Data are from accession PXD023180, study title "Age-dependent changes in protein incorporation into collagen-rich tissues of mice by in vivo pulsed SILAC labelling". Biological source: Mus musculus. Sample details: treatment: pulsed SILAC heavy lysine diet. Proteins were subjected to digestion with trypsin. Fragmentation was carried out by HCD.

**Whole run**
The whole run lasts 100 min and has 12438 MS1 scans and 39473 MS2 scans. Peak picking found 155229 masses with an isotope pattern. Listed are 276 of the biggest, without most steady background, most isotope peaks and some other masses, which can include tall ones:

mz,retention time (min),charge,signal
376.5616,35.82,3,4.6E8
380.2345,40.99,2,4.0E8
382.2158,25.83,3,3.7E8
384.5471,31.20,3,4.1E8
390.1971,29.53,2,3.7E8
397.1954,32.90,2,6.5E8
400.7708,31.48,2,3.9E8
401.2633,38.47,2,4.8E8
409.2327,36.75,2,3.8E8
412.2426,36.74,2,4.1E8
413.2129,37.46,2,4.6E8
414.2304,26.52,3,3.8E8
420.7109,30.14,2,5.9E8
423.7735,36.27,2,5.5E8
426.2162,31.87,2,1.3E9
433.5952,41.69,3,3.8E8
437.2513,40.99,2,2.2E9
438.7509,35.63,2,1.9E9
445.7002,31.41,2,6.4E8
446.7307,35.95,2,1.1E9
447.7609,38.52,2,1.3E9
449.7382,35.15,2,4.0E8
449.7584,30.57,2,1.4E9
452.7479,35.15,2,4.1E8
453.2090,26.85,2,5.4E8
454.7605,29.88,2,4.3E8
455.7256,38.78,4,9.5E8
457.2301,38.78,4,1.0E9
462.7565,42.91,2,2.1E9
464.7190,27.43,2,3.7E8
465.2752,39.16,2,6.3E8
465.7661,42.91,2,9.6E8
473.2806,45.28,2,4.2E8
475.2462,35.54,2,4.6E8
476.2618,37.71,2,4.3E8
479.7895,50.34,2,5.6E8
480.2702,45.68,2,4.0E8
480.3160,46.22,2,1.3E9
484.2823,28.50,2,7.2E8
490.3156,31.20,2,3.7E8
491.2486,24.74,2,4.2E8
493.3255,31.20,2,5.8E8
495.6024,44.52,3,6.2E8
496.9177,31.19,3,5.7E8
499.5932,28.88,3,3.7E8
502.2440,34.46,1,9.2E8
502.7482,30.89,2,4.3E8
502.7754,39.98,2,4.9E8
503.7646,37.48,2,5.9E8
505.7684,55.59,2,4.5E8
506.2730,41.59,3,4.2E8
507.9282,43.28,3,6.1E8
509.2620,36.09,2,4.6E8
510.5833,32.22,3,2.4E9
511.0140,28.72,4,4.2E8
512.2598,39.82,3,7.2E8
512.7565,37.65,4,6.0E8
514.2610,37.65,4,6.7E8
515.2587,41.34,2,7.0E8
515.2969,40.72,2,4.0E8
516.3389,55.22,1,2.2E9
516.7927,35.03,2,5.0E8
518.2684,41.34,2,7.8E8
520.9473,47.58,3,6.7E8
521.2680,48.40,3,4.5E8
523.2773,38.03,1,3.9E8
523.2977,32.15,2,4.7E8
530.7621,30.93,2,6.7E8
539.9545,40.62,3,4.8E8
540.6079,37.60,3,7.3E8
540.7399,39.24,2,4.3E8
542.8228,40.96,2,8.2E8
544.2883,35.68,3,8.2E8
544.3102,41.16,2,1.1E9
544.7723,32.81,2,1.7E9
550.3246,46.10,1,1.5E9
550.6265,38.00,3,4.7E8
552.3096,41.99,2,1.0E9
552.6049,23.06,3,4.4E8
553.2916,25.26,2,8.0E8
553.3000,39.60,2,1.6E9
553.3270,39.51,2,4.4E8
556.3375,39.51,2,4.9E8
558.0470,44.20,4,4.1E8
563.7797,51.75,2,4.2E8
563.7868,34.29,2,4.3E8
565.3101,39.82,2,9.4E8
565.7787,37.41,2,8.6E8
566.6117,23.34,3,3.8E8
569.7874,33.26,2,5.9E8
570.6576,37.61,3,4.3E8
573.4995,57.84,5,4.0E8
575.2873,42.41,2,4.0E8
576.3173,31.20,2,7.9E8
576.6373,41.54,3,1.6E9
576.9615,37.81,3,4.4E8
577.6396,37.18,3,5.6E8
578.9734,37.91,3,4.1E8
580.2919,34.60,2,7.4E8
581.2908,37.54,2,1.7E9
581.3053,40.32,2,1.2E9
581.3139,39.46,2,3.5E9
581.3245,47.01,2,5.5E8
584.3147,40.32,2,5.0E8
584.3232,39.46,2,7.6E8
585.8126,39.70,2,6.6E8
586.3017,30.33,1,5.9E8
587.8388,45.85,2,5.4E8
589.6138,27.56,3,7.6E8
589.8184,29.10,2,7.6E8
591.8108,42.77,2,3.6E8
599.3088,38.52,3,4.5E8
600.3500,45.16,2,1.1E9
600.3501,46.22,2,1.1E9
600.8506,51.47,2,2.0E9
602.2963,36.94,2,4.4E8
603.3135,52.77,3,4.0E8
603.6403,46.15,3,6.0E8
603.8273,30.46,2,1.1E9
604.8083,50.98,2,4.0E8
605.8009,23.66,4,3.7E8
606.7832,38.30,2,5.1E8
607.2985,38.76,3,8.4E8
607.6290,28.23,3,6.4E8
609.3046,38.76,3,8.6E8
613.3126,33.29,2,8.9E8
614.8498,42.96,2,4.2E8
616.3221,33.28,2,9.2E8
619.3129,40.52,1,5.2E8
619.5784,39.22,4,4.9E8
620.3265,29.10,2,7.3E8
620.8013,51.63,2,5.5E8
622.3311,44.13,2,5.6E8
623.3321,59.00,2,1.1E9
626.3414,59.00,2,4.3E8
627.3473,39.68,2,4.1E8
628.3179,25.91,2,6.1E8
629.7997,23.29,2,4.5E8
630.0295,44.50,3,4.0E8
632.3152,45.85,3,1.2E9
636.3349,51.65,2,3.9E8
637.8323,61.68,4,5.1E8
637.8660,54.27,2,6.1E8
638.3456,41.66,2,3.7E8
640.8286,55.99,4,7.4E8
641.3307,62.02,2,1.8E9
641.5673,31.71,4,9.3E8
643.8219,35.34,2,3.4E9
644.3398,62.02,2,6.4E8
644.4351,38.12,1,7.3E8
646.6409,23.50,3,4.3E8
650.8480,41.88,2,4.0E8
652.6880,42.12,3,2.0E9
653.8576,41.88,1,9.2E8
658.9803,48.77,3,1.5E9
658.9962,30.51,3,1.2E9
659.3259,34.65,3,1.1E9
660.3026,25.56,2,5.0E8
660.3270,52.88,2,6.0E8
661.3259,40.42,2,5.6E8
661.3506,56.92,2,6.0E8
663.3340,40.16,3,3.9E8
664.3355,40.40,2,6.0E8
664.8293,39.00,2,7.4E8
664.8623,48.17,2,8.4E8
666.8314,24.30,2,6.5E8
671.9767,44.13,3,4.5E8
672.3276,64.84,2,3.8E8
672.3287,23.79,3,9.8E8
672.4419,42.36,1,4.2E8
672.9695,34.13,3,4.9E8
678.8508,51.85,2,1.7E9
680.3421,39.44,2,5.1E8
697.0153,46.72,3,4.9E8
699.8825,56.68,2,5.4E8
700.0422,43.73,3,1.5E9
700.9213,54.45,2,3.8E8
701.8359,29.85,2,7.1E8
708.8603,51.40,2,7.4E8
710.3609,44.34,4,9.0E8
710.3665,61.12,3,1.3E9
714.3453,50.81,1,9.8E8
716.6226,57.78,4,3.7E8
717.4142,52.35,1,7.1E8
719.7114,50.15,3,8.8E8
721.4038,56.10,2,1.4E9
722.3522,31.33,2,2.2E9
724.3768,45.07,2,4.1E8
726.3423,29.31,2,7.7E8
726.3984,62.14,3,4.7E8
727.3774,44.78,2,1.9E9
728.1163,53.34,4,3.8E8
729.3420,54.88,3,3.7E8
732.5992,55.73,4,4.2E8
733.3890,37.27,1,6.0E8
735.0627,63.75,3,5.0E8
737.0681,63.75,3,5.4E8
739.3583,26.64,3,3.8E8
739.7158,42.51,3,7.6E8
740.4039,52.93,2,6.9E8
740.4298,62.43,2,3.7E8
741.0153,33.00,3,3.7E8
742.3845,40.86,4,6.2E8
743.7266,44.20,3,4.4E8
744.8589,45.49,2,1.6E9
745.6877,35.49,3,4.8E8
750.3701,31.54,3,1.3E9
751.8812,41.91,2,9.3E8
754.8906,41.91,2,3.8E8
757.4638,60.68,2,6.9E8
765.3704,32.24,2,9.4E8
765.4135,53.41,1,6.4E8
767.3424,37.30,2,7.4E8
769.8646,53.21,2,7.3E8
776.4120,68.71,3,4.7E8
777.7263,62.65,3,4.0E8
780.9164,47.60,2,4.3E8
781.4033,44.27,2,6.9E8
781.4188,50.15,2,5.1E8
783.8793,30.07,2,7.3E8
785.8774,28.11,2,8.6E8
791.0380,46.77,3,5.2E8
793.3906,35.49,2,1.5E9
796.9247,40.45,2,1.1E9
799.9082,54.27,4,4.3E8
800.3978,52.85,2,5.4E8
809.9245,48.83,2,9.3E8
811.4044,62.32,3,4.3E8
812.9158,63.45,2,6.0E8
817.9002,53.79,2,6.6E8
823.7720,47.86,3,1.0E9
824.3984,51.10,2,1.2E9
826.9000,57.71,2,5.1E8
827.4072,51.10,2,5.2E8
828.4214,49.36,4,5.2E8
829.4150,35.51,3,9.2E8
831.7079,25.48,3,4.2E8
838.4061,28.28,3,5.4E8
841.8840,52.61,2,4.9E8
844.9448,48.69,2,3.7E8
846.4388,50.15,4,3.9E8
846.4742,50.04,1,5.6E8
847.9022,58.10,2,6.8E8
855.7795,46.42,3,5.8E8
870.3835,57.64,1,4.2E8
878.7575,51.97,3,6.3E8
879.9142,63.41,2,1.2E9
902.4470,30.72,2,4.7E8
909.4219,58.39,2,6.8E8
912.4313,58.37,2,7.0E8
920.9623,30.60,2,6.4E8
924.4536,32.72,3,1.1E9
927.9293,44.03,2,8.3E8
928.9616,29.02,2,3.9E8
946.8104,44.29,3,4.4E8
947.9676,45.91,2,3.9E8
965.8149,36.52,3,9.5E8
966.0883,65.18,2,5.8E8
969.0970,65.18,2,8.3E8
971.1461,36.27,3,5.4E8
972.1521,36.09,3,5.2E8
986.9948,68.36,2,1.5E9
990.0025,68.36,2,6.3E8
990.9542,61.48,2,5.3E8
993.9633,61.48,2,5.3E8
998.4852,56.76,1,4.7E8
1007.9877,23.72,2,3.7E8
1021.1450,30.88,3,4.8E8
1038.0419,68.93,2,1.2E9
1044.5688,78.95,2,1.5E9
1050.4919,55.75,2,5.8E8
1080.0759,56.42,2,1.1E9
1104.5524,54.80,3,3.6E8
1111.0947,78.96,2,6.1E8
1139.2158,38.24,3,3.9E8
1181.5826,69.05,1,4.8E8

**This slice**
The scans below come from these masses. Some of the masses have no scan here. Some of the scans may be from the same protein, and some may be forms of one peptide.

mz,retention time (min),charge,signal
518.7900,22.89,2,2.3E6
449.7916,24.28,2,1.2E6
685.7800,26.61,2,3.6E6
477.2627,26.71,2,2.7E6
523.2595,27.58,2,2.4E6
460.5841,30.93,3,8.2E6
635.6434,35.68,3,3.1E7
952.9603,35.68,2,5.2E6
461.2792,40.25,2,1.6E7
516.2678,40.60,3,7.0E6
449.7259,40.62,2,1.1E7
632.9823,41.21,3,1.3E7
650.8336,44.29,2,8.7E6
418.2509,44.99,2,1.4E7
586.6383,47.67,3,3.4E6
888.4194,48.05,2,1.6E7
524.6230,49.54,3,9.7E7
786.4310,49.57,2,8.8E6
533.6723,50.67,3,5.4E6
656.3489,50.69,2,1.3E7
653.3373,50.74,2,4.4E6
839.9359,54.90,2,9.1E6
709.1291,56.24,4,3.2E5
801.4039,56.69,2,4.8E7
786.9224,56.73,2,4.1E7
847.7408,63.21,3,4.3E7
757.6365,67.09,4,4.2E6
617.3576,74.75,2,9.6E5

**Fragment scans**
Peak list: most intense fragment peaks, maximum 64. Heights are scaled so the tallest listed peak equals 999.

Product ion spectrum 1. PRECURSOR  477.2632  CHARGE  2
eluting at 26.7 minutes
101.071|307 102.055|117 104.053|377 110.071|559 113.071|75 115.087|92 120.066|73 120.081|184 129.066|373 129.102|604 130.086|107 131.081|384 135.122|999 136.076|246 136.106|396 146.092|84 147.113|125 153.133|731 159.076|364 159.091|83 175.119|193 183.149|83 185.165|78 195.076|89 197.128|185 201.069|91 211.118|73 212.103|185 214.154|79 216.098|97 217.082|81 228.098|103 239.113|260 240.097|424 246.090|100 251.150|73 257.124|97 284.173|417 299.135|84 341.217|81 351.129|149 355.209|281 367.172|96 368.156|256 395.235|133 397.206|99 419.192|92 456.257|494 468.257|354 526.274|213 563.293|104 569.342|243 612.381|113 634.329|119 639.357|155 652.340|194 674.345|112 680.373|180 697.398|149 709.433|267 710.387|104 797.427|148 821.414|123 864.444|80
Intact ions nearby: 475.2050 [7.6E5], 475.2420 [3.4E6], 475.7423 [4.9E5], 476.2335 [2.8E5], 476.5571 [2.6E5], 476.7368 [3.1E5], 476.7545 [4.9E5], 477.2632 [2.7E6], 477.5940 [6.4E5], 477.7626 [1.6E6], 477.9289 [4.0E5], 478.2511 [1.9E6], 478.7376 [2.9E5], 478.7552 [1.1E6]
Identified fragments: 153.133 [y1], 284.173 [y2], 355.209 [y3], 456.257 [y4], 569.342 [y5], 697.398 [y6], 257.124 [b2], 135.122 [y1-H2O], 136.106 [y1-NH3], 680.373 [y6-NH3], 239.113 [b2-H2O], 240.097 [b2-NH3], 367.172 [b3-H2O], 368.156 [b3-NH3], 652.340 [b6-H2O], 101.071 [a1], 468.257 [parent-H2O++], 104.053 [immonium M]
Assignment: QQQLTAMK[Label:13C(6)] [99%]
Source protein: Myosin-9 (Myh9, Q8VDD5) (or a close relative)

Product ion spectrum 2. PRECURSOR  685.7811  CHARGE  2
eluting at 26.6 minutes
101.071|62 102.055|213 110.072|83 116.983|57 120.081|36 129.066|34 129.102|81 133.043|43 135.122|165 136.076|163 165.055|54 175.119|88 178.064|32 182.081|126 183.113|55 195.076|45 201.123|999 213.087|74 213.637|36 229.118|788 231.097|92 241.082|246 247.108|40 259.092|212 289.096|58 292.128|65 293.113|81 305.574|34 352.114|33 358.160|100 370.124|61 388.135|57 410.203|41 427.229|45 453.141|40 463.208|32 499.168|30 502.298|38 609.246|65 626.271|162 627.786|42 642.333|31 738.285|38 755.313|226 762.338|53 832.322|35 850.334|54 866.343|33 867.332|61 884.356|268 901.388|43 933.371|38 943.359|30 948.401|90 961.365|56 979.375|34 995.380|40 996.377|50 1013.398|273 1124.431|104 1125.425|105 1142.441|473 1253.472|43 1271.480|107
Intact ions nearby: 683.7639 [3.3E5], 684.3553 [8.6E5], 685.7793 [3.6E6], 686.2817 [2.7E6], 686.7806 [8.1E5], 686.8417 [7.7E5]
Identified fragments: 182.081 [y1], 626.271 [y4], 755.313 [y5], 884.356 [y6], 1013.398 [y7], 1142.441 [y8], 1271.480 [y9], 229.118 [b2], 358.160 [b3], 901.388 [b7], 292.128 [y2-H2O], 293.113 [y2-NH3], 453.141 [y3-NH3], 609.246 [y4-NH3], 738.285 [y5-NH3], 866.343 [y6-H2O], 867.332 [y6-NH3], 995.380 [y7-H2O], 996.377 [y7-NH3], 1124.431 [y8-H2O], 1253.472 [y9-H2O], 201.123 [a2], 231.097 [EE-CO internal], 241.082 [EE-H2O internal], 259.092 [EE internal], 289.096 [C[Carbamidomethyl]Q internal], 370.124 [EEE-H2O internal], 388.135 [EEE internal], 101.071 [immonium Q], 102.055 [immonium E], 133.043 [immonium C(cam)], 136.076 [immonium Y], 1125.425 [y8-H2O 13C]
Assignment: VEEEEERC[Carbamidomethyl]QY [99%]
Source protein: Myosin-9 (Myh9, Q8VDD5)

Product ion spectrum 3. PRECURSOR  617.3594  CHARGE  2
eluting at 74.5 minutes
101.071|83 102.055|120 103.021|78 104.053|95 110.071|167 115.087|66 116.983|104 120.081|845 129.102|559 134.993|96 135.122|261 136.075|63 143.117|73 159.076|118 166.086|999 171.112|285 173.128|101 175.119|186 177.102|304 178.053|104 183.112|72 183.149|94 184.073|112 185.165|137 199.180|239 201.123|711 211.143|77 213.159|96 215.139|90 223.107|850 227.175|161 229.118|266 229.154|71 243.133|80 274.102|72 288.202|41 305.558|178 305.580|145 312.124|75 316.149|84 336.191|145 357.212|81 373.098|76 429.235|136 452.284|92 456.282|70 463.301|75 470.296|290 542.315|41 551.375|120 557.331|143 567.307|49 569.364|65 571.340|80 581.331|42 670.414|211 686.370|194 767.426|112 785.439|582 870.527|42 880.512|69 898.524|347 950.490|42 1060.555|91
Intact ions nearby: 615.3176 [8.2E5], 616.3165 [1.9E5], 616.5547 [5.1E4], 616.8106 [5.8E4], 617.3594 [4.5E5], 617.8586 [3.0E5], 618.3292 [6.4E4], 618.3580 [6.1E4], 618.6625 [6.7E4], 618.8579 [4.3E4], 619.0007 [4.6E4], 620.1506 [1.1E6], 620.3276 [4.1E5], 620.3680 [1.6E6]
Identified fragments: 166.086 [y1], 223.107 [y2], 336.191 [y3], 229.118 [b2], 357.212 [b3], 470.296 [b4], 571.340 [b5], 686.370 [b6], 785.439 [b7], 898.524 [b8], 452.284 [b4-H2O], 767.426 [b7-H2O], 880.512 [b8-H2O], 201.123 [a2], 870.527 [a8], 143.117 [IG-CO internal], 171.112 [IG internal], 185.165 [VI-CO internal], 199.180 [II-CO internal], 213.159 [VI internal], 215.139 [IT internal], 227.175 [II internal], 316.149 [TDV internal], 429.235 [ITDV internal], 120.081 [immonium F]
Assignment: DLKITDVIIGF [99%]
Source protein: Myosin-9 (Myh9, Q8VDD5)

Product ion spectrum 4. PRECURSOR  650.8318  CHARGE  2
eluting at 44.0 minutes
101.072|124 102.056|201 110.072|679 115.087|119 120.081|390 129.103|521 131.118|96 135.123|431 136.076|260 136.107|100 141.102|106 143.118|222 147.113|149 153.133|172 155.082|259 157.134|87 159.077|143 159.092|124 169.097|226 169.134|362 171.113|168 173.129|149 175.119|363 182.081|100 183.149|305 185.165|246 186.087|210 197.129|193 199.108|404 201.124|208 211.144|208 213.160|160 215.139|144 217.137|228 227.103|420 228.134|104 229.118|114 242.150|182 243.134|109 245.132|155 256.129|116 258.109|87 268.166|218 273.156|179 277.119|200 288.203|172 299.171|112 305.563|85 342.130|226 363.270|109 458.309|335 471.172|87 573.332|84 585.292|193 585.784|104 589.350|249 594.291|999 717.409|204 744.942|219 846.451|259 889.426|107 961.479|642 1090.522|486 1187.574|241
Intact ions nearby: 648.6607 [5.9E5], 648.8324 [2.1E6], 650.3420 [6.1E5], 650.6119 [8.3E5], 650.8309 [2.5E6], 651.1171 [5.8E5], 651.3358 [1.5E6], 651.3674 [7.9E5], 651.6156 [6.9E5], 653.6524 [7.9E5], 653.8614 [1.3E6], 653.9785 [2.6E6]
Identified fragments: 175.119 [y1], 288.203 [y2], 458.309 [y4], 589.350 [y5], 717.409 [y6], 846.451 [y7], 961.479 [y8], 1090.522 [y9], 1187.574 [y10], 594.291 [y10++], 211.144 [b2], 183.149 [a2], 342.130 [PED internal], 471.172 [PEDE internal], 101.072 [immonium Q], 102.056 [immonium E]
Assignment: IPEDEQMGLLR [99%]
Source protein: Myosin-9 (Myh9, Q8VDD5)

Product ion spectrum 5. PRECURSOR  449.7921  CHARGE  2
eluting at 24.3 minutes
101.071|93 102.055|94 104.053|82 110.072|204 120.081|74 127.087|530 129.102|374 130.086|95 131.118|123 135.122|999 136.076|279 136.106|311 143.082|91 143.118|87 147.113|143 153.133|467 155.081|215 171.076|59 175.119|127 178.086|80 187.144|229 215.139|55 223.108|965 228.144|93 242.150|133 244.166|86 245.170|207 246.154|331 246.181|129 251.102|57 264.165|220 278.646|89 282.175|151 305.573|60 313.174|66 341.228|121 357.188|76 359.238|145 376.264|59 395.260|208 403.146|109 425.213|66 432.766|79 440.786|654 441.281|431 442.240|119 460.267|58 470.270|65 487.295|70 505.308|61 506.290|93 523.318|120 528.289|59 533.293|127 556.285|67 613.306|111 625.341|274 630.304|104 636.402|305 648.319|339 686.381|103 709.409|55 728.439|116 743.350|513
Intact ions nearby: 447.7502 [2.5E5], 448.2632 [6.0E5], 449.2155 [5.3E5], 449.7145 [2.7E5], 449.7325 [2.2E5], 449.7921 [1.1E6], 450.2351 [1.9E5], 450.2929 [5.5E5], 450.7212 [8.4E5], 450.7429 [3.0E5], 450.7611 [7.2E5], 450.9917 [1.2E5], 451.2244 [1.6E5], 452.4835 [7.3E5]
Identified fragments: 153.133 [y1], 282.175 [y2], 395.260 [y3], 523.318 [y4], 636.402 [y5], 376.264 [b3], 135.122 [y1-H2O], 136.106 [y1-NH3], 264.165 [y2-H2O], 505.308 [y4-H2O], 506.290 [y4-NH3], 245.170 [b2-H2O], 246.154 [b2-NH3], 359.238 [b3-NH3], 487.295 [b4-NH3], 728.439 [b6-H2O], 101.071 [a1], 440.786 [parent-H2O++], 441.281 [parent-NH3++], 102.055 [immonium E]
Assignment: QK[Label:13C(6)]LQLEK[Label:13C(6)] [99%]
Source protein: Myosin-9 (Myh9, Q8VDD5) (or a close relative)

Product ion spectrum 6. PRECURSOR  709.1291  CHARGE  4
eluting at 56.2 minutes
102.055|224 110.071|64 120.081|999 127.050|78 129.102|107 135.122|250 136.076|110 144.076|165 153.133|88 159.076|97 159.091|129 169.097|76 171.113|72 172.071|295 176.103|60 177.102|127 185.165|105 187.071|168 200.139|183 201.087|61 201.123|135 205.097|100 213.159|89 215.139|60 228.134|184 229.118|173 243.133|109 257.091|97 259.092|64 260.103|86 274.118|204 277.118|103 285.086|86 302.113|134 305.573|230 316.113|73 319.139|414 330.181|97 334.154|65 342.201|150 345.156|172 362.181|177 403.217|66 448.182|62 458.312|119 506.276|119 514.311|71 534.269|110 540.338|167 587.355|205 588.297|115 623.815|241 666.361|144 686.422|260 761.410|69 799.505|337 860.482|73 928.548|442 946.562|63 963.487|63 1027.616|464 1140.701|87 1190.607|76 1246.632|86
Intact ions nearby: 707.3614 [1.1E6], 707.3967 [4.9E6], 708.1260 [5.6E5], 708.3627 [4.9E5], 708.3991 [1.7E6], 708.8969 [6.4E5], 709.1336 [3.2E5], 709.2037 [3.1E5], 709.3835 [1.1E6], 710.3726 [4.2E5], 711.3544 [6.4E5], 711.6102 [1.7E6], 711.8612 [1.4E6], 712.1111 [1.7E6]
Identified fragments: 153.133 [y1], 458.312 [y4], 587.355 [y5], 686.422 [y6], 799.505 [y7], 928.548 [y8], 1027.616 [y9], 514.311 [y9++], 1140.701 [y10], 666.361 [y24++++], 172.071 [b2], 319.139 [b3], 448.182 [b4], 135.122 [y1-H2O], 302.113 [b3-NH3], 144.076 [a2], 159.076 [AS internal], 169.097 [PA internal], 177.102 [GF-CO internal], 185.165 [IV-CO internal], 187.071 [GE internal], 201.087 [EA internal], 201.123 [SL internal], 205.097 [GF internal], 213.159 [IV internal], 215.139 [EL-CO internal], 229.118 [EV internal], 243.133 [EL internal], 259.092 [EE internal], 277.118 [FE internal], 316.113 [GEE internal], 342.201 [IVE internal], 102.055 [immonium E], 120.081 [immonium F]
Assignment: NGFEPASLK[Label:13C(6)]EEVGEEAIVELVENGK[Label:13C(6)]K[Label:13C(6)] [90%]
Source protein: Myosin-9 (Myh9, Q8VDD5)

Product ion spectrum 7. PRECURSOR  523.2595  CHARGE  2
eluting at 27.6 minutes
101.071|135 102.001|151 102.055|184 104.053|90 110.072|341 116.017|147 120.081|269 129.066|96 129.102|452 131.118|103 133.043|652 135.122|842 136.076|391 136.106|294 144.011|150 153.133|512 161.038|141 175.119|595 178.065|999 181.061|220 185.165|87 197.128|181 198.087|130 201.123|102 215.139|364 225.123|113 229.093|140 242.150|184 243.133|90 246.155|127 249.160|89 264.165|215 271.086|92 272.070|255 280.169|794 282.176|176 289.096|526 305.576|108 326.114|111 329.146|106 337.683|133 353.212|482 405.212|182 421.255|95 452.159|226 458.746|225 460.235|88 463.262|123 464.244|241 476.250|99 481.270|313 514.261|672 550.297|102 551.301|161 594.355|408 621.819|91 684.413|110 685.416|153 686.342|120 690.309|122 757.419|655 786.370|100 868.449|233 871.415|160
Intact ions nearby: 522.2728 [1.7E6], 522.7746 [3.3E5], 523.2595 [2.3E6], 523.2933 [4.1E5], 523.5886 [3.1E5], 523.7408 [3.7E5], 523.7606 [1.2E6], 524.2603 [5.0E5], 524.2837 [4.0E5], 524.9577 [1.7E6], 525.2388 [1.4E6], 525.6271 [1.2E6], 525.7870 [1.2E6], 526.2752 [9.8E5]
Identified fragments: 153.133 [y1], 282.176 [y2], 353.212 [y3], 481.270 [y4], 594.355 [y5], 757.419 [y6], 289.096 [b2], 452.159 [b3], 135.122 [y1-H2O], 136.106 [y1-NH3], 264.165 [y2-H2O], 463.262 [y4-H2O], 464.244 [y4-NH3], 868.449 [y7-NH3], 271.086 [b2-H2O], 272.070 [b2-NH3], 133.043 [a1], 242.150 [LQ internal], 329.146 [QAE internal], 405.212 [QYL internal], 476.250 [YLQA internal], 101.071 [immonium Q], 102.055 [immonium E], 136.076 [immonium Y]
Assignment: C[Carbamidomethyl]QYLQAEK[Label:13C(6)] [99%]
Source protein: Myosin-9 (Myh9, Q8VDD5)

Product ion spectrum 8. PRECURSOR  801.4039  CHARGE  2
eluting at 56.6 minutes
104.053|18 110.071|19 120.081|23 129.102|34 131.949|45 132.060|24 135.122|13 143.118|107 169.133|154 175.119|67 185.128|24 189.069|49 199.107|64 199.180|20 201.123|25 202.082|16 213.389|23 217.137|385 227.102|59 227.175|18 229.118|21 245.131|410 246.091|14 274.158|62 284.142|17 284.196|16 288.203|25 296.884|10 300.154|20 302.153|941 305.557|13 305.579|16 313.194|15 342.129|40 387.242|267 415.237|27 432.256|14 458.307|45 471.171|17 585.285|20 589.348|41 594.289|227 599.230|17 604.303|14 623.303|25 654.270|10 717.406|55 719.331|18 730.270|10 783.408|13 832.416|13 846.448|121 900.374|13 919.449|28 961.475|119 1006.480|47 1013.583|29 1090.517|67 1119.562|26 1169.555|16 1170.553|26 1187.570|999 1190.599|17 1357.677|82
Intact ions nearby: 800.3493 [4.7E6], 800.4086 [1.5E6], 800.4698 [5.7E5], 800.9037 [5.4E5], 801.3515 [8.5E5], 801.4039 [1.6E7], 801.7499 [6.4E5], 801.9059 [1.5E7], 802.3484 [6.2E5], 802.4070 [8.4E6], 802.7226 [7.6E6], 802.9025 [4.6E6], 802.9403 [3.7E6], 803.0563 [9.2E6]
Relative to scan 4, the neutral mass is about 301.14 Da heavier. The peaks in common include that scan's y4, y5, y6, y7, y8, y9, y10 and y10++.
Identified fragments: 175.119 [y1], 288.203 [y2], 458.307 [y4], 589.348 [y5], 717.406 [y6], 846.448 [y7], 961.475 [y8], 1090.517 [y9], 1187.570 [y10], 594.289 [y10++], 1357.677 [y12], 245.131 [b2], 302.153 [b3], 415.237 [b4], 1169.555 [y10-H2O], 1170.553 [y10-NH3], 585.285 [y10-H2O++], 284.142 [b3-H2O], 217.137 [a2], 274.158 [a3], 387.242 [a4], 189.069 [MG internal], 199.107 [PE-CO internal], 199.180 [LL-CO internal], 227.102 [PE internal], 227.175 [LL internal], 284.196 [GLL internal], 342.129 [PED internal], 471.171 [PEDE internal], 599.230 [PEDEQ internal], 730.270 [PEDEQM internal], 104.053 [immonium M]
Assignment: IMGIPEDEQMGLLR [99%]
Source protein: Myosin-9 (Myh9, Q8VDD5)

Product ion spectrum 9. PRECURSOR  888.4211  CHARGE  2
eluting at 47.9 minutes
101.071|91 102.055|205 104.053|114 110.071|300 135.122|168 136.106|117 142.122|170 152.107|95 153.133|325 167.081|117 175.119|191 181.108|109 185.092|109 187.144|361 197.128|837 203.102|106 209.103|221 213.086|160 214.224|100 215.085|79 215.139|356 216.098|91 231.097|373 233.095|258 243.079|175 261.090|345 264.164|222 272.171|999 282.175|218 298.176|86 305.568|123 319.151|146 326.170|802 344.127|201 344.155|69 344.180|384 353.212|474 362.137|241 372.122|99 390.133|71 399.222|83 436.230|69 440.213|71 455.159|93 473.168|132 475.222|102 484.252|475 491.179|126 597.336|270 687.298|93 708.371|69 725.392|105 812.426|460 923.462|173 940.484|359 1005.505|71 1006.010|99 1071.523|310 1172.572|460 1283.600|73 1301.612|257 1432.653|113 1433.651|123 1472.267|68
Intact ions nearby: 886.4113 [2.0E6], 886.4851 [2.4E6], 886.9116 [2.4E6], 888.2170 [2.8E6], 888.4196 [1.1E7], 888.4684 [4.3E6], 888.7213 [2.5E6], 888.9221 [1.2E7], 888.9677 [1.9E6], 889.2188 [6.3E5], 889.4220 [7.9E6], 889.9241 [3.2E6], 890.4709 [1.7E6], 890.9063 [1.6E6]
Identified fragments: 153.133 [y1], 282.175 [y2], 353.212 [y3], 484.252 [y4], 597.336 [y5], 725.392 [y6], 812.426 [y7], 940.484 [y8], 1071.523 [y9], 1172.572 [y10], 1301.612 [y11], 1432.653 [y12], 215.139 [b2], 344.180 [b3], 475.222 [b4], 135.122 [y1-H2O], 136.106 [y1-NH3], 264.164 [y2-H2O], 708.371 [y6-NH3], 923.462 [y8-NH3], 1283.600 [y11-H2O], 197.128 [b2-H2O], 326.170 [b3-H2O], 687.298 [b6-H2O], 187.144 [a2], 203.102 [TE-CO internal], 213.086 [TE-H2O internal], 215.085 [TM-H2O internal], 216.098 [QS internal], 231.097 [TE internal], 233.095 [TM internal], 243.079 [EM-H2O internal], 261.090 [EM internal], 344.127 [TEM-H2O internal], 344.155 [QSQ internal], 362.137 [TEM internal], 372.122 [EME-H2O internal], 390.133 [EME internal], 491.179 [TEME internal], 101.071 [immonium Q], 102.055 [immonium E], 104.053 [immonium M], 1433.651 [y12 13C]
Assignment: LTEMETMQSQLMAEK[Label:13C(6)] [99%]
Source protein: Myosin-9 (Myh9, Q8VDD5)

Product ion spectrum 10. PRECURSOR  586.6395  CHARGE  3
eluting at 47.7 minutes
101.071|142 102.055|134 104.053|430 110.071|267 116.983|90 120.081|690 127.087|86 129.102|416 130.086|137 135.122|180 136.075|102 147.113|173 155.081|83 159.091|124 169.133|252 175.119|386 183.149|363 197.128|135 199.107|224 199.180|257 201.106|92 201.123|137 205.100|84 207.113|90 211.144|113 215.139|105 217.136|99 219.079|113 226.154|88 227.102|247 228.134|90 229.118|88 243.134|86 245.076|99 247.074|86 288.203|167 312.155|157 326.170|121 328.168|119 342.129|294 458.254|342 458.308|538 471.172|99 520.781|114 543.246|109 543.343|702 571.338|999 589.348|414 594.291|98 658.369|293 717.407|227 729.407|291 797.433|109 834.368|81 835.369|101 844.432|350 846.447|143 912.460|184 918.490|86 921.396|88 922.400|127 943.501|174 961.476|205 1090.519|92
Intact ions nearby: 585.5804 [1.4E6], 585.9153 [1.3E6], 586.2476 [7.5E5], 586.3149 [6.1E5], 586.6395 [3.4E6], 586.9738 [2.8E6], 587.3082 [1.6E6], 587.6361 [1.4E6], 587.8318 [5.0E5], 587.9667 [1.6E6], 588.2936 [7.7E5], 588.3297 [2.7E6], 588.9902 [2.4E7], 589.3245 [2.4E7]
Against scan 8, this peptide measures about 156.10 Da heavier. The peaks in common include that scan's y2, y4, y5, y6, y7, y8, y9 and y10++. Shifted by that mass: that scan's b3 to 458.254 (b4 here), b4 to 571.338 (b5 here).
Identified fragments: 175.119 [y1], 288.203 [y2], 458.308 [y4], 589.348 [y5], 717.407 [y6], 846.447 [y7], 961.476 [y8], 1090.519 [y9], 594.291 [y10++], 458.254 [b4], 571.338 [b5], 797.433 [b7], 912.460 [b8], 127.087 [b2-NH3++], 543.343 [a5], 342.129 [PED internal], 471.172 [PEDE internal], 101.071 [immonium Q], 102.055 [immonium E], 104.053 [immonium M]
Assignment: RIMGIPEDEQMGLLR [99%]
Source protein: Myosin-9 (Myh9, Q8VDD5)

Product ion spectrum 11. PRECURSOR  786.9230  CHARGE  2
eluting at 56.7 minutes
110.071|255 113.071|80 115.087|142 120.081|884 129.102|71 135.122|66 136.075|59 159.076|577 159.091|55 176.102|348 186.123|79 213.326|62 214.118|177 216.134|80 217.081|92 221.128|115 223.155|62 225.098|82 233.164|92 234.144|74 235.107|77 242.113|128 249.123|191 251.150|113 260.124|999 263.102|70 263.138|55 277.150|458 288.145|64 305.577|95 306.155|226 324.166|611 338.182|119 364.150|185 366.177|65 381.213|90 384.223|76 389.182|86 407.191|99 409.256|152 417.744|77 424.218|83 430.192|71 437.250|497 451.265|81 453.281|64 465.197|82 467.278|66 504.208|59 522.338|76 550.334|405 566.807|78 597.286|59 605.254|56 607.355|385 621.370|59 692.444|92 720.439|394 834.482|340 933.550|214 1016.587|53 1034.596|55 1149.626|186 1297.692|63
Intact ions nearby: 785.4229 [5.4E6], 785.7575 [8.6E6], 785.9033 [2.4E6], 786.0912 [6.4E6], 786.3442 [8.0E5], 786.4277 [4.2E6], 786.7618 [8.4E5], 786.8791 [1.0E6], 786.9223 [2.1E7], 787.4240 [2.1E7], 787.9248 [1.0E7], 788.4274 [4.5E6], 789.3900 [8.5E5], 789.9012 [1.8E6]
Identified fragments: 176.102 [y1], 277.150 [y2], 424.218 [y3], 324.166 [b3], 437.250 [b4], 550.334 [b5], 607.355 [b6], 720.439 [b7], 834.482 [b8], 417.744 [b8++], 933.550 [b9], 467.278 [b9++], 1034.596 [b10], 1149.626 [b11], 159.076 [y1-NH3], 260.124 [y2-NH3], 407.191 [y3-NH3], 306.155 [b3-H2O], 1016.587 [b10-H2O], 566.807 [b11-NH3++], 409.256 [a4], 522.338 [a5], 692.444 [a7], 186.123 [NV-CO internal], 214.118 [NV internal], 217.081 [TD internal], 221.128 [FT-CO internal], 223.155 [HL-CO internal], 225.098 [SH internal], 235.107 [DF-CO internal], 249.123 [FT internal], 251.150 [HL internal], 263.102 [DF internal], 338.182 [SHL internal], 364.150 [TDF internal], 384.223 [GINV internal], 430.192 [NVTD internal], 451.265 [SHLL internal], 465.197 [TDFT internal], 110.071 [immonium H], 120.081 [immonium F]
Assignment: VSHLLGINVTDFTR[Deamidated] [90%]
Source protein: Myosin-9 (Myh9, Q8VDD5)

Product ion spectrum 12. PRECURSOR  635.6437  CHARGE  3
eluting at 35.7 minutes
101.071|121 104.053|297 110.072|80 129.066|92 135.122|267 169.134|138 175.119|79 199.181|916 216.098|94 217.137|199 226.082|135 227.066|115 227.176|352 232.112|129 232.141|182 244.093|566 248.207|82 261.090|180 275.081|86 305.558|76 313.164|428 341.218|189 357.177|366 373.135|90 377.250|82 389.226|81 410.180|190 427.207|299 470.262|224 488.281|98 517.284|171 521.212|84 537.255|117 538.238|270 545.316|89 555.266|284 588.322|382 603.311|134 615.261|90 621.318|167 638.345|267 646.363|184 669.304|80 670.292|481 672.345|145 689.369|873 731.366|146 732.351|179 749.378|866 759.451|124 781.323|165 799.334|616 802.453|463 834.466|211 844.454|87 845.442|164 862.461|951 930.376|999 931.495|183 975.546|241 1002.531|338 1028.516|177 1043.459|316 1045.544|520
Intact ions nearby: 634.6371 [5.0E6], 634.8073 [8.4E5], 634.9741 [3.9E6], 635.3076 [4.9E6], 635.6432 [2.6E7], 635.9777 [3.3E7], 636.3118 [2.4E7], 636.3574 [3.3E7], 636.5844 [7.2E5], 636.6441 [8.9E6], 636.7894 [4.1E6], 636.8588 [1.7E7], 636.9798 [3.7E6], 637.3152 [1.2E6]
Identified fragments: 313.164 [y2], 427.207 [y3], 555.266 [y4], 670.292 [y5], 799.334 [y6], 930.376 [y7], 1043.459 [y8], 248.207 [b2], 377.250 [b3], 621.318 [b5], 749.378 [b6], 862.461 [b7], 975.546 [b8], 488.281 [b8++], 135.122 [y1-H2O], 410.180 [y3-NH3], 537.255 [y4-H2O], 538.238 [y4-NH3], 781.323 [y6-H2O], 603.311 [b5-H2O], 731.366 [b6-H2O], 732.351 [b6-NH3], 844.454 [b7-H2O], 845.442 [b7-NH3], 834.466 [a7], 199.181 [II-CO internal], 216.098 [DQ-CO internal], 227.176 [II internal], 244.093 [DQ internal], 261.090 [ME internal], 275.081 [NC[Carbamidomethyl] internal], 357.177 [DQI internal], 373.135 [EDQ internal], 470.262 [DQII internal], 101.071 [immonium Q], 104.053 [immonium M]
Assignment: K[Label:13C(6)]LEEDQIIMEDQNC[Carbamidomethyl]K[Label:13C(6)] [99%]
Source protein: Myosin-9 (Myh9, Q8VDD5)

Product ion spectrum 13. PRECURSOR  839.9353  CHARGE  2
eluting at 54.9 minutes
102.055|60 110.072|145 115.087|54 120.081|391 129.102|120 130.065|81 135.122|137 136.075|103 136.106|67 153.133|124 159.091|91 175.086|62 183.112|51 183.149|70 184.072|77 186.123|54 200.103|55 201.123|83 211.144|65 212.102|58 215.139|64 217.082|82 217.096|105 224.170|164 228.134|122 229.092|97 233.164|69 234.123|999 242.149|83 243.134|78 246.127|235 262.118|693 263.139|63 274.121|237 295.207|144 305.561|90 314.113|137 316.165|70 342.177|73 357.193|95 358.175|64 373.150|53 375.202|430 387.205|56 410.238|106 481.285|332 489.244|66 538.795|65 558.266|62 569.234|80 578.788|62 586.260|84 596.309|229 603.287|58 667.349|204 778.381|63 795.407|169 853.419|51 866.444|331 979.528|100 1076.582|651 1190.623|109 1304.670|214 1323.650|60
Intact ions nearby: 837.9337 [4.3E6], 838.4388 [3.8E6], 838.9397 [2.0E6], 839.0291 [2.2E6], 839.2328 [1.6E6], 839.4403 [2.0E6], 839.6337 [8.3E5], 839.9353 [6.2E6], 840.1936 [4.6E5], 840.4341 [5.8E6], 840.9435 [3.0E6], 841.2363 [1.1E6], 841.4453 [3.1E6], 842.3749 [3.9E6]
Identified fragments: 153.133 [y1], 224.170 [y2], 295.207 [y3], 481.285 [y4], 596.309 [y5], 667.349 [y6], 795.407 [y7], 866.444 [y8], 979.528 [y9], 1076.582 [y10], 538.795 [y10++], 1190.623 [y11], 1304.670 [y12], 262.118 [b2], 375.202 [b3], 489.244 [b4], 603.287 [b5], 135.122 [y1-H2O], 136.106 [y1-NH3], 778.381 [y7-NH3], 357.193 [b3-H2O], 358.175 [b3-NH3], 586.260 [b5-NH3], 234.123 [a2], 183.149 [PL-CO internal], 200.103 [AQ internal], 211.144 [PL internal], 212.102 [NP internal], 228.134 [IN internal], 229.092 [NN internal], 342.177 [INN internal], 373.150 [ADW internal], 410.238 [PLAQ internal], 120.081 [immonium F], 159.091 [immonium W]
Assignment: NFINNPLAQADWAAK[Label:13C(6)] [99%]
Source protein: Myosin-9 (Myh9, Q8VDD5)

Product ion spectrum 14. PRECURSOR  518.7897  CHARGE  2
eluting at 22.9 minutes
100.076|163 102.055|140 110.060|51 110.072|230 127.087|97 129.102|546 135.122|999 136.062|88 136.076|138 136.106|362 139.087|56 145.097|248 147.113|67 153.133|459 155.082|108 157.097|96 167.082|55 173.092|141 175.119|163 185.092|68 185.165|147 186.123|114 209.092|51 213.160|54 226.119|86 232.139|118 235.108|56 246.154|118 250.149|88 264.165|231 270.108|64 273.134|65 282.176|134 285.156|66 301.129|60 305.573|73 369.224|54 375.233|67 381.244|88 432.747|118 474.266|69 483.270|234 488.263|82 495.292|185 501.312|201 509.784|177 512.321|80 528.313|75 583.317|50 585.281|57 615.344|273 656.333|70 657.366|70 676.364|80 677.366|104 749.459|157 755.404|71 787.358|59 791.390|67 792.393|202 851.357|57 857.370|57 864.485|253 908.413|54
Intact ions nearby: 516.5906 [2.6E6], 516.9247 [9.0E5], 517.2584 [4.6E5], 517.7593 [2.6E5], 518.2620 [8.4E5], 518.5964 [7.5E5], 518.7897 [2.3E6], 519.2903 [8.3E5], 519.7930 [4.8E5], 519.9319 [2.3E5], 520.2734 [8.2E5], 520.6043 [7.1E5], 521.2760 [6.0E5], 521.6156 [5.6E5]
Identified fragments: 153.133 [y1], 282.176 [y2], 381.244 [y3], 528.313 [y4], 615.344 [y5], 749.459 [y6], 375.233 [y6++], 864.485 [y7], 432.747 [y7++], 483.270 [y8++], 173.092 [b2], 656.333 [b6], 755.404 [b7], 135.122 [y1-H2O], 136.106 [y1-NH3], 264.165 [y2-H2O], 474.266 [y8-H2O++], 155.082 [b2-H2O], 270.108 [b3-H2O], 145.097 [a2], 509.784 [parent-H2O++], 369.224 [K[Label:13C(6)]SF internal], 102.055 [immonium E]
Assignment: ATDK[Label:13C(6)]SFVEK[Label:13C(6)] [99%]
Source protein: Myosin-9 (Myh9, Q8VDD5) (or a close relative)

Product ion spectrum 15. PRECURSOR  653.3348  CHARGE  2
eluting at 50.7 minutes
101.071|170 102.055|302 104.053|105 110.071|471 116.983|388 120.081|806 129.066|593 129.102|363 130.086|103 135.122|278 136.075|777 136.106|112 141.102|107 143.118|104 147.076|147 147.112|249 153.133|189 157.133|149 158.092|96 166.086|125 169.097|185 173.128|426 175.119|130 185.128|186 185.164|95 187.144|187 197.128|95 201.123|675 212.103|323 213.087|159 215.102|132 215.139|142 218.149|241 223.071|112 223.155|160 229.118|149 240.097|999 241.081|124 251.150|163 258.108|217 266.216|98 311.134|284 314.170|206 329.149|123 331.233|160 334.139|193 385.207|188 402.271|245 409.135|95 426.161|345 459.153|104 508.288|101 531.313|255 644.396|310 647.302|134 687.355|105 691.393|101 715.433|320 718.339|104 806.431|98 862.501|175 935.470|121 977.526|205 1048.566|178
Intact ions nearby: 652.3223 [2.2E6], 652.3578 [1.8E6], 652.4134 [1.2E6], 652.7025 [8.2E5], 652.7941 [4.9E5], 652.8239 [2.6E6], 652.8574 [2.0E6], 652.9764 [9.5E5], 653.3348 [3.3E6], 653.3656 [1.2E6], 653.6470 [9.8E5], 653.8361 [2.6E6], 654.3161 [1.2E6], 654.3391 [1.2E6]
Identified fragments: 147.112 [y1], 218.149 [y2], 331.233 [y3], 402.271 [y4], 531.313 [y5], 644.396 [y6], 715.433 [y7], 862.501 [y8], 977.526 [y9], 1048.566 [y10], 258.108 [b2], 329.149 [b3], 129.102 [y1-H2O], 130.086 [y1-NH3], 201.123 [y2-NH3], 240.097 [b2-H2O], 241.081 [b2-NH3], 311.134 [b3-H2O], 426.161 [b4-H2O], 102.055 [a1], 157.133 [AI-CO internal], 185.128 [AI internal], 314.170 [AIE internal], 334.139 [ADF internal], 385.207 [AIEA internal], 101.071 [immonium Q], 120.081 [immonium F]
Assignment: EQADFAIEALAK [90%] or EQADFALEALAK [5%]
Source protein: Myosin-9 (Myh9, Q8VDD5) (or a close relative)

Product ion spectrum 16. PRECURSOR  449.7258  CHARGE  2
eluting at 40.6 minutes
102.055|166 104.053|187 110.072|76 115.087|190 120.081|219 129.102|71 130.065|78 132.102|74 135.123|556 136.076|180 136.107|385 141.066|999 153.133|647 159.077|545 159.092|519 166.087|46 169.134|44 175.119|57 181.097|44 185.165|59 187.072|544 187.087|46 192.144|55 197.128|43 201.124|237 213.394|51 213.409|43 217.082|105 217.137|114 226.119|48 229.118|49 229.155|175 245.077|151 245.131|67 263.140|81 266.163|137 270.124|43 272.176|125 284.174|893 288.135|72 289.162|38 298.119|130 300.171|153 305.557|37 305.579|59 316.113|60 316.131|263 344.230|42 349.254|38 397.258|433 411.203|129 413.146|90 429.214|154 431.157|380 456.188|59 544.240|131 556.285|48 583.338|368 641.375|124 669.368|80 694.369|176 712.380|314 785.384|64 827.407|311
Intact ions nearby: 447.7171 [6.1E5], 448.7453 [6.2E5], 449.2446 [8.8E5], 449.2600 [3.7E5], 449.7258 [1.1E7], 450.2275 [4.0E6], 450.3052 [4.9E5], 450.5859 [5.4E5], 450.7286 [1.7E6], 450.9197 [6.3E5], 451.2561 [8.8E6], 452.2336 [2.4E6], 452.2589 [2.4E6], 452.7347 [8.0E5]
Identified fragments: 153.133 [y1], 284.174 [y2], 397.258 [y3], 583.338 [y4], 712.380 [y5], 827.407 [y6], 187.072 [b2], 316.113 [b3], 135.123 [y1-H2O], 136.107 [y1-NH3], 266.163 [y2-H2O], 694.369 [y5-H2O], 159.077 [a2], 217.082 [DE-CO internal], 217.137 [LM-CO internal], 245.077 [DE internal], 245.131 [LM internal], 272.176 [WL-CO internal], 288.135 [EW-CO internal], 298.119 [EW-H2O internal], 300.171 [WL internal], 316.131 [EW internal], 411.203 [EWL-H2O internal], 413.146 [DEW-H2O internal], 429.214 [EWL internal], 431.157 [DEW internal], 544.240 [DEWL internal], 102.055 [immonium E], 104.053 [immonium M], 159.092 [immonium W]
Assignment: ADEWLMK[Label:13C(6)] [99%]
Source protein: Myosin-9 (Myh9, Q8VDD5) (or a close relative)

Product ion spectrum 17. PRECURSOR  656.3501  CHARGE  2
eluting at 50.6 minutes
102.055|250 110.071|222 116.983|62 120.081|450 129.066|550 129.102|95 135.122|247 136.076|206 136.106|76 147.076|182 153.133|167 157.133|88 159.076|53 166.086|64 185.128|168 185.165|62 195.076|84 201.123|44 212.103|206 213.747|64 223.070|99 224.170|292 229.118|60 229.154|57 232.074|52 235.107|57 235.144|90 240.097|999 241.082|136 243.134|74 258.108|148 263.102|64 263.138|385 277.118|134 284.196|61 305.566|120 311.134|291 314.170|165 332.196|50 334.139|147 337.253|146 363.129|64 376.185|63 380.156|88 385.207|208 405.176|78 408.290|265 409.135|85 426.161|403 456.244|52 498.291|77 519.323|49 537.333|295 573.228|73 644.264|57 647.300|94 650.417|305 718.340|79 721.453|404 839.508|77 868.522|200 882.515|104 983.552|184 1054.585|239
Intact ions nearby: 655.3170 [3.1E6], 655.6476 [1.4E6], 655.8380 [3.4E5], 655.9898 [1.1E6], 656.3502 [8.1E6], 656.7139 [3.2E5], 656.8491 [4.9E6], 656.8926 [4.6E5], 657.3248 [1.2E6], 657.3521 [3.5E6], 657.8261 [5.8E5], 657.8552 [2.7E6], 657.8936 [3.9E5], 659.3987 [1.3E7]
Compared with scan 15, this peptide measures about 6.03 Da heavier. Shared peaks include scan 15's b2. Moved by the same mass: that scan's y4 to 408.290, y5 to 537.333, y6 to 650.417, y7 to 721.453, y8 to 868.522.
Identified fragments: 153.133 [y1], 224.170 [y2], 337.253 [y3], 408.290 [y4], 537.333 [y5], 650.417 [y6], 721.453 [y7], 868.522 [y8], 983.552 [y9], 1054.585 [y10], 258.108 [b2], 135.122 [y1-H2O], 136.106 [y1-NH3], 519.323 [y5-H2O], 240.097 [b2-H2O], 241.082 [b2-NH3], 311.134 [b3-H2O], 426.161 [b4-H2O], 573.228 [b5-H2O], 644.264 [b6-H2O], 102.055 [a1], 157.133 [AI-CO internal], 185.128 [AI internal], 235.107 [DF-CO internal], 243.134 [IE internal], 263.102 [DF internal], 314.170 [AIE internal], 332.196 [FAI internal], 334.139 [ADF internal], 385.207 [AIEA internal], 405.176 [ADFA internal], 120.081 [immonium F]
Assignment: EQADFAIEALAK[Label:13C(6)] [75%] or EQADFALEALAK[Label:13C(6)] [20%]
Source protein: Myosin-9 (Myh9, Q8VDD5) (or a close relative)

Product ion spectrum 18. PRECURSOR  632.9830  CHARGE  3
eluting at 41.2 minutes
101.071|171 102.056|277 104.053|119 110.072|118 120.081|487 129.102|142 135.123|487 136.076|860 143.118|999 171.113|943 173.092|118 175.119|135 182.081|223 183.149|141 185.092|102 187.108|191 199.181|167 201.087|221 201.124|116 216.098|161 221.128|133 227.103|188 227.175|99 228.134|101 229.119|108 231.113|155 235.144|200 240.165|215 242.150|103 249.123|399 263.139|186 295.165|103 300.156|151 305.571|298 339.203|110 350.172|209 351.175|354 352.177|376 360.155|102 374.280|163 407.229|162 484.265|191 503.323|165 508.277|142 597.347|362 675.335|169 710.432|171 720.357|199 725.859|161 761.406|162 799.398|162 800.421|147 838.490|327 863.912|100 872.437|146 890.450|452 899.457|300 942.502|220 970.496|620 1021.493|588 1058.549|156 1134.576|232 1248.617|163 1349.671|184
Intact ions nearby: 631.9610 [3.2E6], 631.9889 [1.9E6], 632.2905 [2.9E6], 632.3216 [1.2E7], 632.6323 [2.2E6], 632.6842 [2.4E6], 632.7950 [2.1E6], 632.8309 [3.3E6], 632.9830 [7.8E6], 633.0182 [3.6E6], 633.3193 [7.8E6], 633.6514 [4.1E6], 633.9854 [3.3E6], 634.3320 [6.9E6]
Identified fragments: 240.165 [y2], 374.280 [y3], 503.323 [y4], 761.406 [y6], 890.450 [y7], 1021.493 [y8], 1134.576 [y9], 1248.617 [y10], 1349.671 [y11], 675.335 [y11++], 725.859 [y12++], 799.398 [y13++], 863.912 [y14++], 171.113 [b2], 300.156 [b3], 135.123 [y1-H2O], 872.437 [y7-H2O], 143.118 [a2], 350.172 [FTT internal], 102.056 [immonium E], 104.053 [immonium M], 120.081 [immonium F]
Assignment: VAEFTTNLMEEEEK[Label:13C(6)]SK[Label:13C(6)] [99%]
Source protein: Myosin-9 (Myh9, Q8VDD5)

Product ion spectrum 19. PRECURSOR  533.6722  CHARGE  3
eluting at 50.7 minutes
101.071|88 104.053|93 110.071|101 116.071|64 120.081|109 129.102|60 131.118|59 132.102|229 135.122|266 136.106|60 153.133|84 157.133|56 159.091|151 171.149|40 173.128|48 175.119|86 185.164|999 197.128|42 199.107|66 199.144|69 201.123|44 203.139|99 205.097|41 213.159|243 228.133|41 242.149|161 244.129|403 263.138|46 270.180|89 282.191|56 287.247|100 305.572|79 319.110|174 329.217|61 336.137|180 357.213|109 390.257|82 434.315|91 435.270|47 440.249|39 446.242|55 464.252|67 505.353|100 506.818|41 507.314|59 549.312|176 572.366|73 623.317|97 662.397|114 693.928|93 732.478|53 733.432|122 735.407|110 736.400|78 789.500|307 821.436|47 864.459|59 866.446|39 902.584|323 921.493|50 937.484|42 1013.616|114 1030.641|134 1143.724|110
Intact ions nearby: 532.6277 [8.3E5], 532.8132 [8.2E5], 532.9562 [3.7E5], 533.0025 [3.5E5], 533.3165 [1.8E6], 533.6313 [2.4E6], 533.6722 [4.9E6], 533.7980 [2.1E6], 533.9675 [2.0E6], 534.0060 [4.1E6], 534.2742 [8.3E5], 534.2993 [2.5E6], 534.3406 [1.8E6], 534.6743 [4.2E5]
Identified fragments: 153.133 [y1], 287.247 [y2], 434.315 [y3], 505.353 [y4], 732.478 [y6], 789.500 [y7], 902.584 [y8], 1030.641 [y9], 1143.724 [y10], 572.366 [y10++], 693.928 [y13++], 213.159 [b2], 357.213 [b4], 135.122 [y1-H2O], 136.106 [y1-NH3], 1013.616 [y9-NH3], 507.314 [y9-NH3++], 185.164 [a2], 329.217 [a4], 173.128 [IS-CO internal], 201.123 [IS internal], 228.133 [NI internal], 242.149 [LQ internal], 244.129 [SGV internal], 270.180 [GVL internal], 282.191 [FK[Label:13C(6)] internal], 101.071 [immonium Q], 120.081 [immonium F]
Assignment: VISGVLQLGNIAFK[Label:13C(6)]K[Label:13C(6)] [99%]
Source protein: Myosin-9 (Myh9, Q8VDD5)

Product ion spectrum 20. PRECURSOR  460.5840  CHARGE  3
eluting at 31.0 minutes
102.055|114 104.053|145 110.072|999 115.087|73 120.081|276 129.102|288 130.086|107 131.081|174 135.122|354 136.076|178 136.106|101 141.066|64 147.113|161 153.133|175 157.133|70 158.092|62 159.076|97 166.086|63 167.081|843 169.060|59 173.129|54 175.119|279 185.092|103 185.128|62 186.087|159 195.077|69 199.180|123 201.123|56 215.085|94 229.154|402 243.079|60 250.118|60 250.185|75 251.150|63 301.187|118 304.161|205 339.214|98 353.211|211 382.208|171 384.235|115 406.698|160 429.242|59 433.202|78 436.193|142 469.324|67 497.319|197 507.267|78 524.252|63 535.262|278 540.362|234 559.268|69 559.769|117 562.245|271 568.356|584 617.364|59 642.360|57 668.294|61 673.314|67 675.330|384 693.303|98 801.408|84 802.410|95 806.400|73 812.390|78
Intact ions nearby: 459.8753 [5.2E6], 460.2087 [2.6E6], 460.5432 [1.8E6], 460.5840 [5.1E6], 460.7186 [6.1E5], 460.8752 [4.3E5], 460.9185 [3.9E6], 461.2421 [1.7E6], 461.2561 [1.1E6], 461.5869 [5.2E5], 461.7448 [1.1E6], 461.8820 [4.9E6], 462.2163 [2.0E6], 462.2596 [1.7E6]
Identified fragments: 175.119 [y1], 304.161 [y2], 433.202 [y3], 562.245 [y4], 675.330 [y5], 812.390 [y6], 406.698 [y6++], 384.235 [b4], 497.319 [b5], 568.356 [b6], 353.211 [b7++], 158.092 [y1-NH3], 469.324 [a5], 540.362 [a6], 102.055 [immonium E], 110.072 [immonium H]
Assignment: RAGVLAHLEEER [99%]
Source protein: Myosin-9 (Myh9, Q8VDD5) (or a close relative)

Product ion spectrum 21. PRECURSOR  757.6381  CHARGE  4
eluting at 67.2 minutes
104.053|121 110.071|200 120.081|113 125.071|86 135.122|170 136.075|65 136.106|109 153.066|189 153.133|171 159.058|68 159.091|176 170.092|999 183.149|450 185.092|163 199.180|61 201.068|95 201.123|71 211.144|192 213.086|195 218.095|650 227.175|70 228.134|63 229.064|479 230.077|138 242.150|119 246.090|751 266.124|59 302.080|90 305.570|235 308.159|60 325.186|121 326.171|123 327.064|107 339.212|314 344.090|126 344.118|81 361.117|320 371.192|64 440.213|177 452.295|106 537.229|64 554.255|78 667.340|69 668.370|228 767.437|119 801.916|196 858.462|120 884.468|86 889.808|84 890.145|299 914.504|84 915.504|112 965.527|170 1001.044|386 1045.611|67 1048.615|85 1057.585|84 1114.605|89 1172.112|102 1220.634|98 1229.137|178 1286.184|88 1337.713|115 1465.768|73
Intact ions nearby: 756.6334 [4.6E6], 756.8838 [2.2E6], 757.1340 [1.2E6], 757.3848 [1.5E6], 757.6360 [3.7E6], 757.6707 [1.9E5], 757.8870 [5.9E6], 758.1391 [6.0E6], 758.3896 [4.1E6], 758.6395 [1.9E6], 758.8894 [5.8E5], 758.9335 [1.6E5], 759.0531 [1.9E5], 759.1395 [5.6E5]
Identified fragments: 153.133 [y1], 339.212 [y2], 452.295 [y3], 668.370 [y5], 767.437 [y6], 914.504 [y7], 1048.615 [y8], 1337.713 [y11], 1465.768 [y12], 801.916 [y13++], 858.462 [y14++], 965.527 [y16++], 1001.044 [y17++], 1057.585 [y18++], 1114.605 [y19++], 1172.112 [y20++], 1229.137 [y21++], 889.808 [y23+++], 246.090 [b2], 361.117 [b3], 135.122 [y1-H2O], 136.106 [y1-NH3], 326.171 [y5-NH3++], 1220.634 [y21-NH3++], 229.064 [b2-NH3], 344.090 [b3-NH3], 218.095 [a2], 183.149 [PL-CO internal], 185.092 [DP-CO internal], 199.180 [LL-CO internal], 211.144 [PL internal], 213.086 [DP internal], 227.175 [LL internal], 228.134 [LN internal], 230.077 [ND internal], 266.124 [HQ internal], 325.186 [PLN internal], 344.118 [NDN internal], 440.213 [DPLN internal], 554.255 [PLNDN internal], 667.340 [PLNDNI internal], 104.053 [immonium M], 110.071 [immonium H], 120.081 [immonium F], 159.091 [immonium W]
Assignment: NMDPLNDNIATLLHQSSDK[Label:13C(6)]FVSELWK[Label:13C(6)] [99%]
Source protein: Myosin-9 (Myh9, Q8VDD5)

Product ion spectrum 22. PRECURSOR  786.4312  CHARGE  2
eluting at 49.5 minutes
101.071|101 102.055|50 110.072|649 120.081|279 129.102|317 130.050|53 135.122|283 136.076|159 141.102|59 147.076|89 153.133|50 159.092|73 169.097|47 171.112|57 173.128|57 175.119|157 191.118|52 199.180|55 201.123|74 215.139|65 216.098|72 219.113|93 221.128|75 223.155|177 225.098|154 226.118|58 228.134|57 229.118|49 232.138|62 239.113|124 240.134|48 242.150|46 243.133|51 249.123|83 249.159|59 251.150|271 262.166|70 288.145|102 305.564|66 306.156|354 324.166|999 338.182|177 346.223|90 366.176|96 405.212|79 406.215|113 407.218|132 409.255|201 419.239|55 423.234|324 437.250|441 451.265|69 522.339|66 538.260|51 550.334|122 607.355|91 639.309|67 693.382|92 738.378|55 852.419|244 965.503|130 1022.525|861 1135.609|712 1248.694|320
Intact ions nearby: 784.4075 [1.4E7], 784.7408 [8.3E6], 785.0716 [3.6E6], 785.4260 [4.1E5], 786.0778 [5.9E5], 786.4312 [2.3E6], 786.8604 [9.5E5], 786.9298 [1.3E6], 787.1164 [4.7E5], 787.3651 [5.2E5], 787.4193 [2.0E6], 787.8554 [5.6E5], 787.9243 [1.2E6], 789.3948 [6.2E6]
Relative to scan 11, this peptide measures about 0.98 Da lighter. Shared peaks include that scan's b3, b4, b5 and b6. Moved by the same mass: that scan's y1 to 175.119, y3 to 423.234.
Identified fragments: 175.119 [y1], 423.234 [y3], 538.260 [y4], 639.309 [y5], 738.378 [y6], 852.419 [y7], 965.503 [y8], 1022.525 [y9], 1135.609 [y10], 1248.694 [y11], 693.382 [y12++], 324.166 [b3], 437.250 [b4], 550.334 [b5], 607.355 [b6], 169.097 [b2-H2O], 306.156 [b3-H2O], 419.239 [b4-H2O], 409.255 [a4], 522.339 [a5], 171.112 [LG internal], 173.128 [VT-CO internal], 201.123 [VT internal], 221.128 [FT-CO internal], 223.155 [HL-CO internal], 225.098 [SH internal], 228.134 [IN internal], 249.123 [FT internal], 251.150 [HL internal], 338.182 [SHL internal], 451.265 [SHLL internal], 110.072 [immonium H], 120.081 [immonium F]
Assignment: VSHLLGINVTDFTR [99%]
Source protein: Myosin-9 (Myh9, Q8VDD5)

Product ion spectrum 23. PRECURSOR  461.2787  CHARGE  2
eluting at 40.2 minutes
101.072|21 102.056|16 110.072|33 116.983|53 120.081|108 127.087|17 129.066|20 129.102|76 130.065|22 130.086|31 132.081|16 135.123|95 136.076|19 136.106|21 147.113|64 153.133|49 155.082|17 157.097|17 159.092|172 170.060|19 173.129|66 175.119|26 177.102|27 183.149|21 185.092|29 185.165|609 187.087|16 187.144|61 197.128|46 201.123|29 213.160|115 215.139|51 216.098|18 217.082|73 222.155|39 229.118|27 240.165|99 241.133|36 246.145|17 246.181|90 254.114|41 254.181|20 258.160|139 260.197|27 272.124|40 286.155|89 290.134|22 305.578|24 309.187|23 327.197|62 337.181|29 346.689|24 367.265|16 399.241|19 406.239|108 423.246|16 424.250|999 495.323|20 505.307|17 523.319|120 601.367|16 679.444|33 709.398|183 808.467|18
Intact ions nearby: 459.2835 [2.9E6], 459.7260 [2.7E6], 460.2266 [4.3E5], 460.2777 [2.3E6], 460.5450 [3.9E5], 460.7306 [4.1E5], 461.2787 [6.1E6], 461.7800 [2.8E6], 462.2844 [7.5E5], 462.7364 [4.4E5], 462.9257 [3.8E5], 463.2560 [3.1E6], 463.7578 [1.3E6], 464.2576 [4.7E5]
Identified fragments: 153.133 [y1], 240.165 [y2], 327.197 [y3], 424.250 [y4], 523.319 [y5], 709.398 [y6], 808.467 [y7], 213.160 [b2], 399.241 [b3], 135.123 [y1-H2O], 136.106 [y1-NH3], 222.155 [y2-H2O], 309.187 [y3-H2O], 406.239 [y4-H2O], 505.307 [y5-H2O], 346.689 [y6-NH3++], 185.165 [a2], 157.097 [PS-CO internal], 185.092 [PS internal], 197.128 [VP internal], 254.114 [PSS-H2O internal], 258.160 [VW-CO internal], 272.124 [PSS internal], 286.155 [VW internal], 159.092 [immonium W]
Assignment: LVWVPSSK[Label:13C(6)] [99%]
Source protein: Myosin-9 (Myh9, Q8VDD5)

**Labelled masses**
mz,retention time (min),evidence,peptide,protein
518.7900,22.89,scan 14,ATDK[Label:13C(6)]SFVEK[Label:13C(6)],Myh9 (or a close relative)
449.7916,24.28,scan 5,QK[Label:13C(6)]LQLEK[Label:13C(6)],Myh9 (or a close relative)
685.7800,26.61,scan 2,VEEEEERC[Carbamidomethyl]QY,Myh9
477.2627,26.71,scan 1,QQQLTAMK[Label:13C(6)],Myh9 (or a close relative)
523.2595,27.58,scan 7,C[Carbamidomethyl]QYLQAEK[Label:13C(6)],Myh9
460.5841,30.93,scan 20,RAGVLAHLEEER,Myh9 (or a close relative)
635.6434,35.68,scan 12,K[Label:13C(6)]LEEDQIIMEDQNC[Carbamidomethyl]K[Label:13C(6)],Myh9
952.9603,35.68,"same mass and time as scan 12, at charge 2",K[Label:13C(6)]LEEDQIIMEDQNC[Carbamidomethyl]K[Label:13C(6)],Myh9
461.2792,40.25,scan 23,LVWVPSSK[Label:13C(6)],Myh9
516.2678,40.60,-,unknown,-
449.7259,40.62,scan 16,ADEWLMK[Label:13C(6)],Myh9 (or a close relative)
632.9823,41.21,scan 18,VAEFTTNLMEEEEK[Label:13C(6)]SK[Label:13C(6)],Myh9
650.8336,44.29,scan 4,IPEDEQMGLLR,Myh9
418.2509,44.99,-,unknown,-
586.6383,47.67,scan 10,RIMGIPEDEQMGLLR,Myh9
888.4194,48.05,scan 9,LTEMETMQSQLMAEK[Label:13C(6)],Myh9
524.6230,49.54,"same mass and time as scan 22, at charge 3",VSHLLGINVTDFTR,Myh9
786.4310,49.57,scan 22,VSHLLGINVTDFTR,Myh9
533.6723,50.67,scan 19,VISGVLQLGNIAFK[Label:13C(6)]K[Label:13C(6)],Myh9
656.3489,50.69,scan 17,EQADFAIEALAK[Label:13C(6)] (I or L uncertain),Myh9 (or a close relative)
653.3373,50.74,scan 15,EQADFAIEALAK,Myh9 (or a close relative)
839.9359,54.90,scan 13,NFINNPLAQADWAAK[Label:13C(6)],Myh9
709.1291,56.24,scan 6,NGFEPASLK[Label:13C(6)]EEVGEEAIVELVENGK[Label:13C(6)]K[Label:13C(6)],Myh9
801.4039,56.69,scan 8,IMGIPEDEQMGLLR,Myh9
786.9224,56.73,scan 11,VSHLLGINVTDFTR[Deamidated],Myh9
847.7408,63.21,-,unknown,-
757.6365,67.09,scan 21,NMDPLNDNIATLLHQSSDK[Label:13C(6)]FVSELWK[Label:13C(6)],Myh9
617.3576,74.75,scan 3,DLKITDVIIGF,Myh9

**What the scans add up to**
- Scans 1, 2, 3, 4, 5, 6, 7, 8, 9, 10, 11, 12, 13, 14, 15, 16, 17, 18, 19, 20, 21, 22 and 23: 21 peptides of Myosin-9 (Myh9, Q8VDD5). These scans cover residues 15-29, 31-64, 327-356, 374-387, 408-419, 537-545, 581-613, 764-786, 803-810, 868-882, 924-938, 960-966, 975-989 and 1001-1016 of its 1960 residues. 6 of the peptides could also come from a close relative.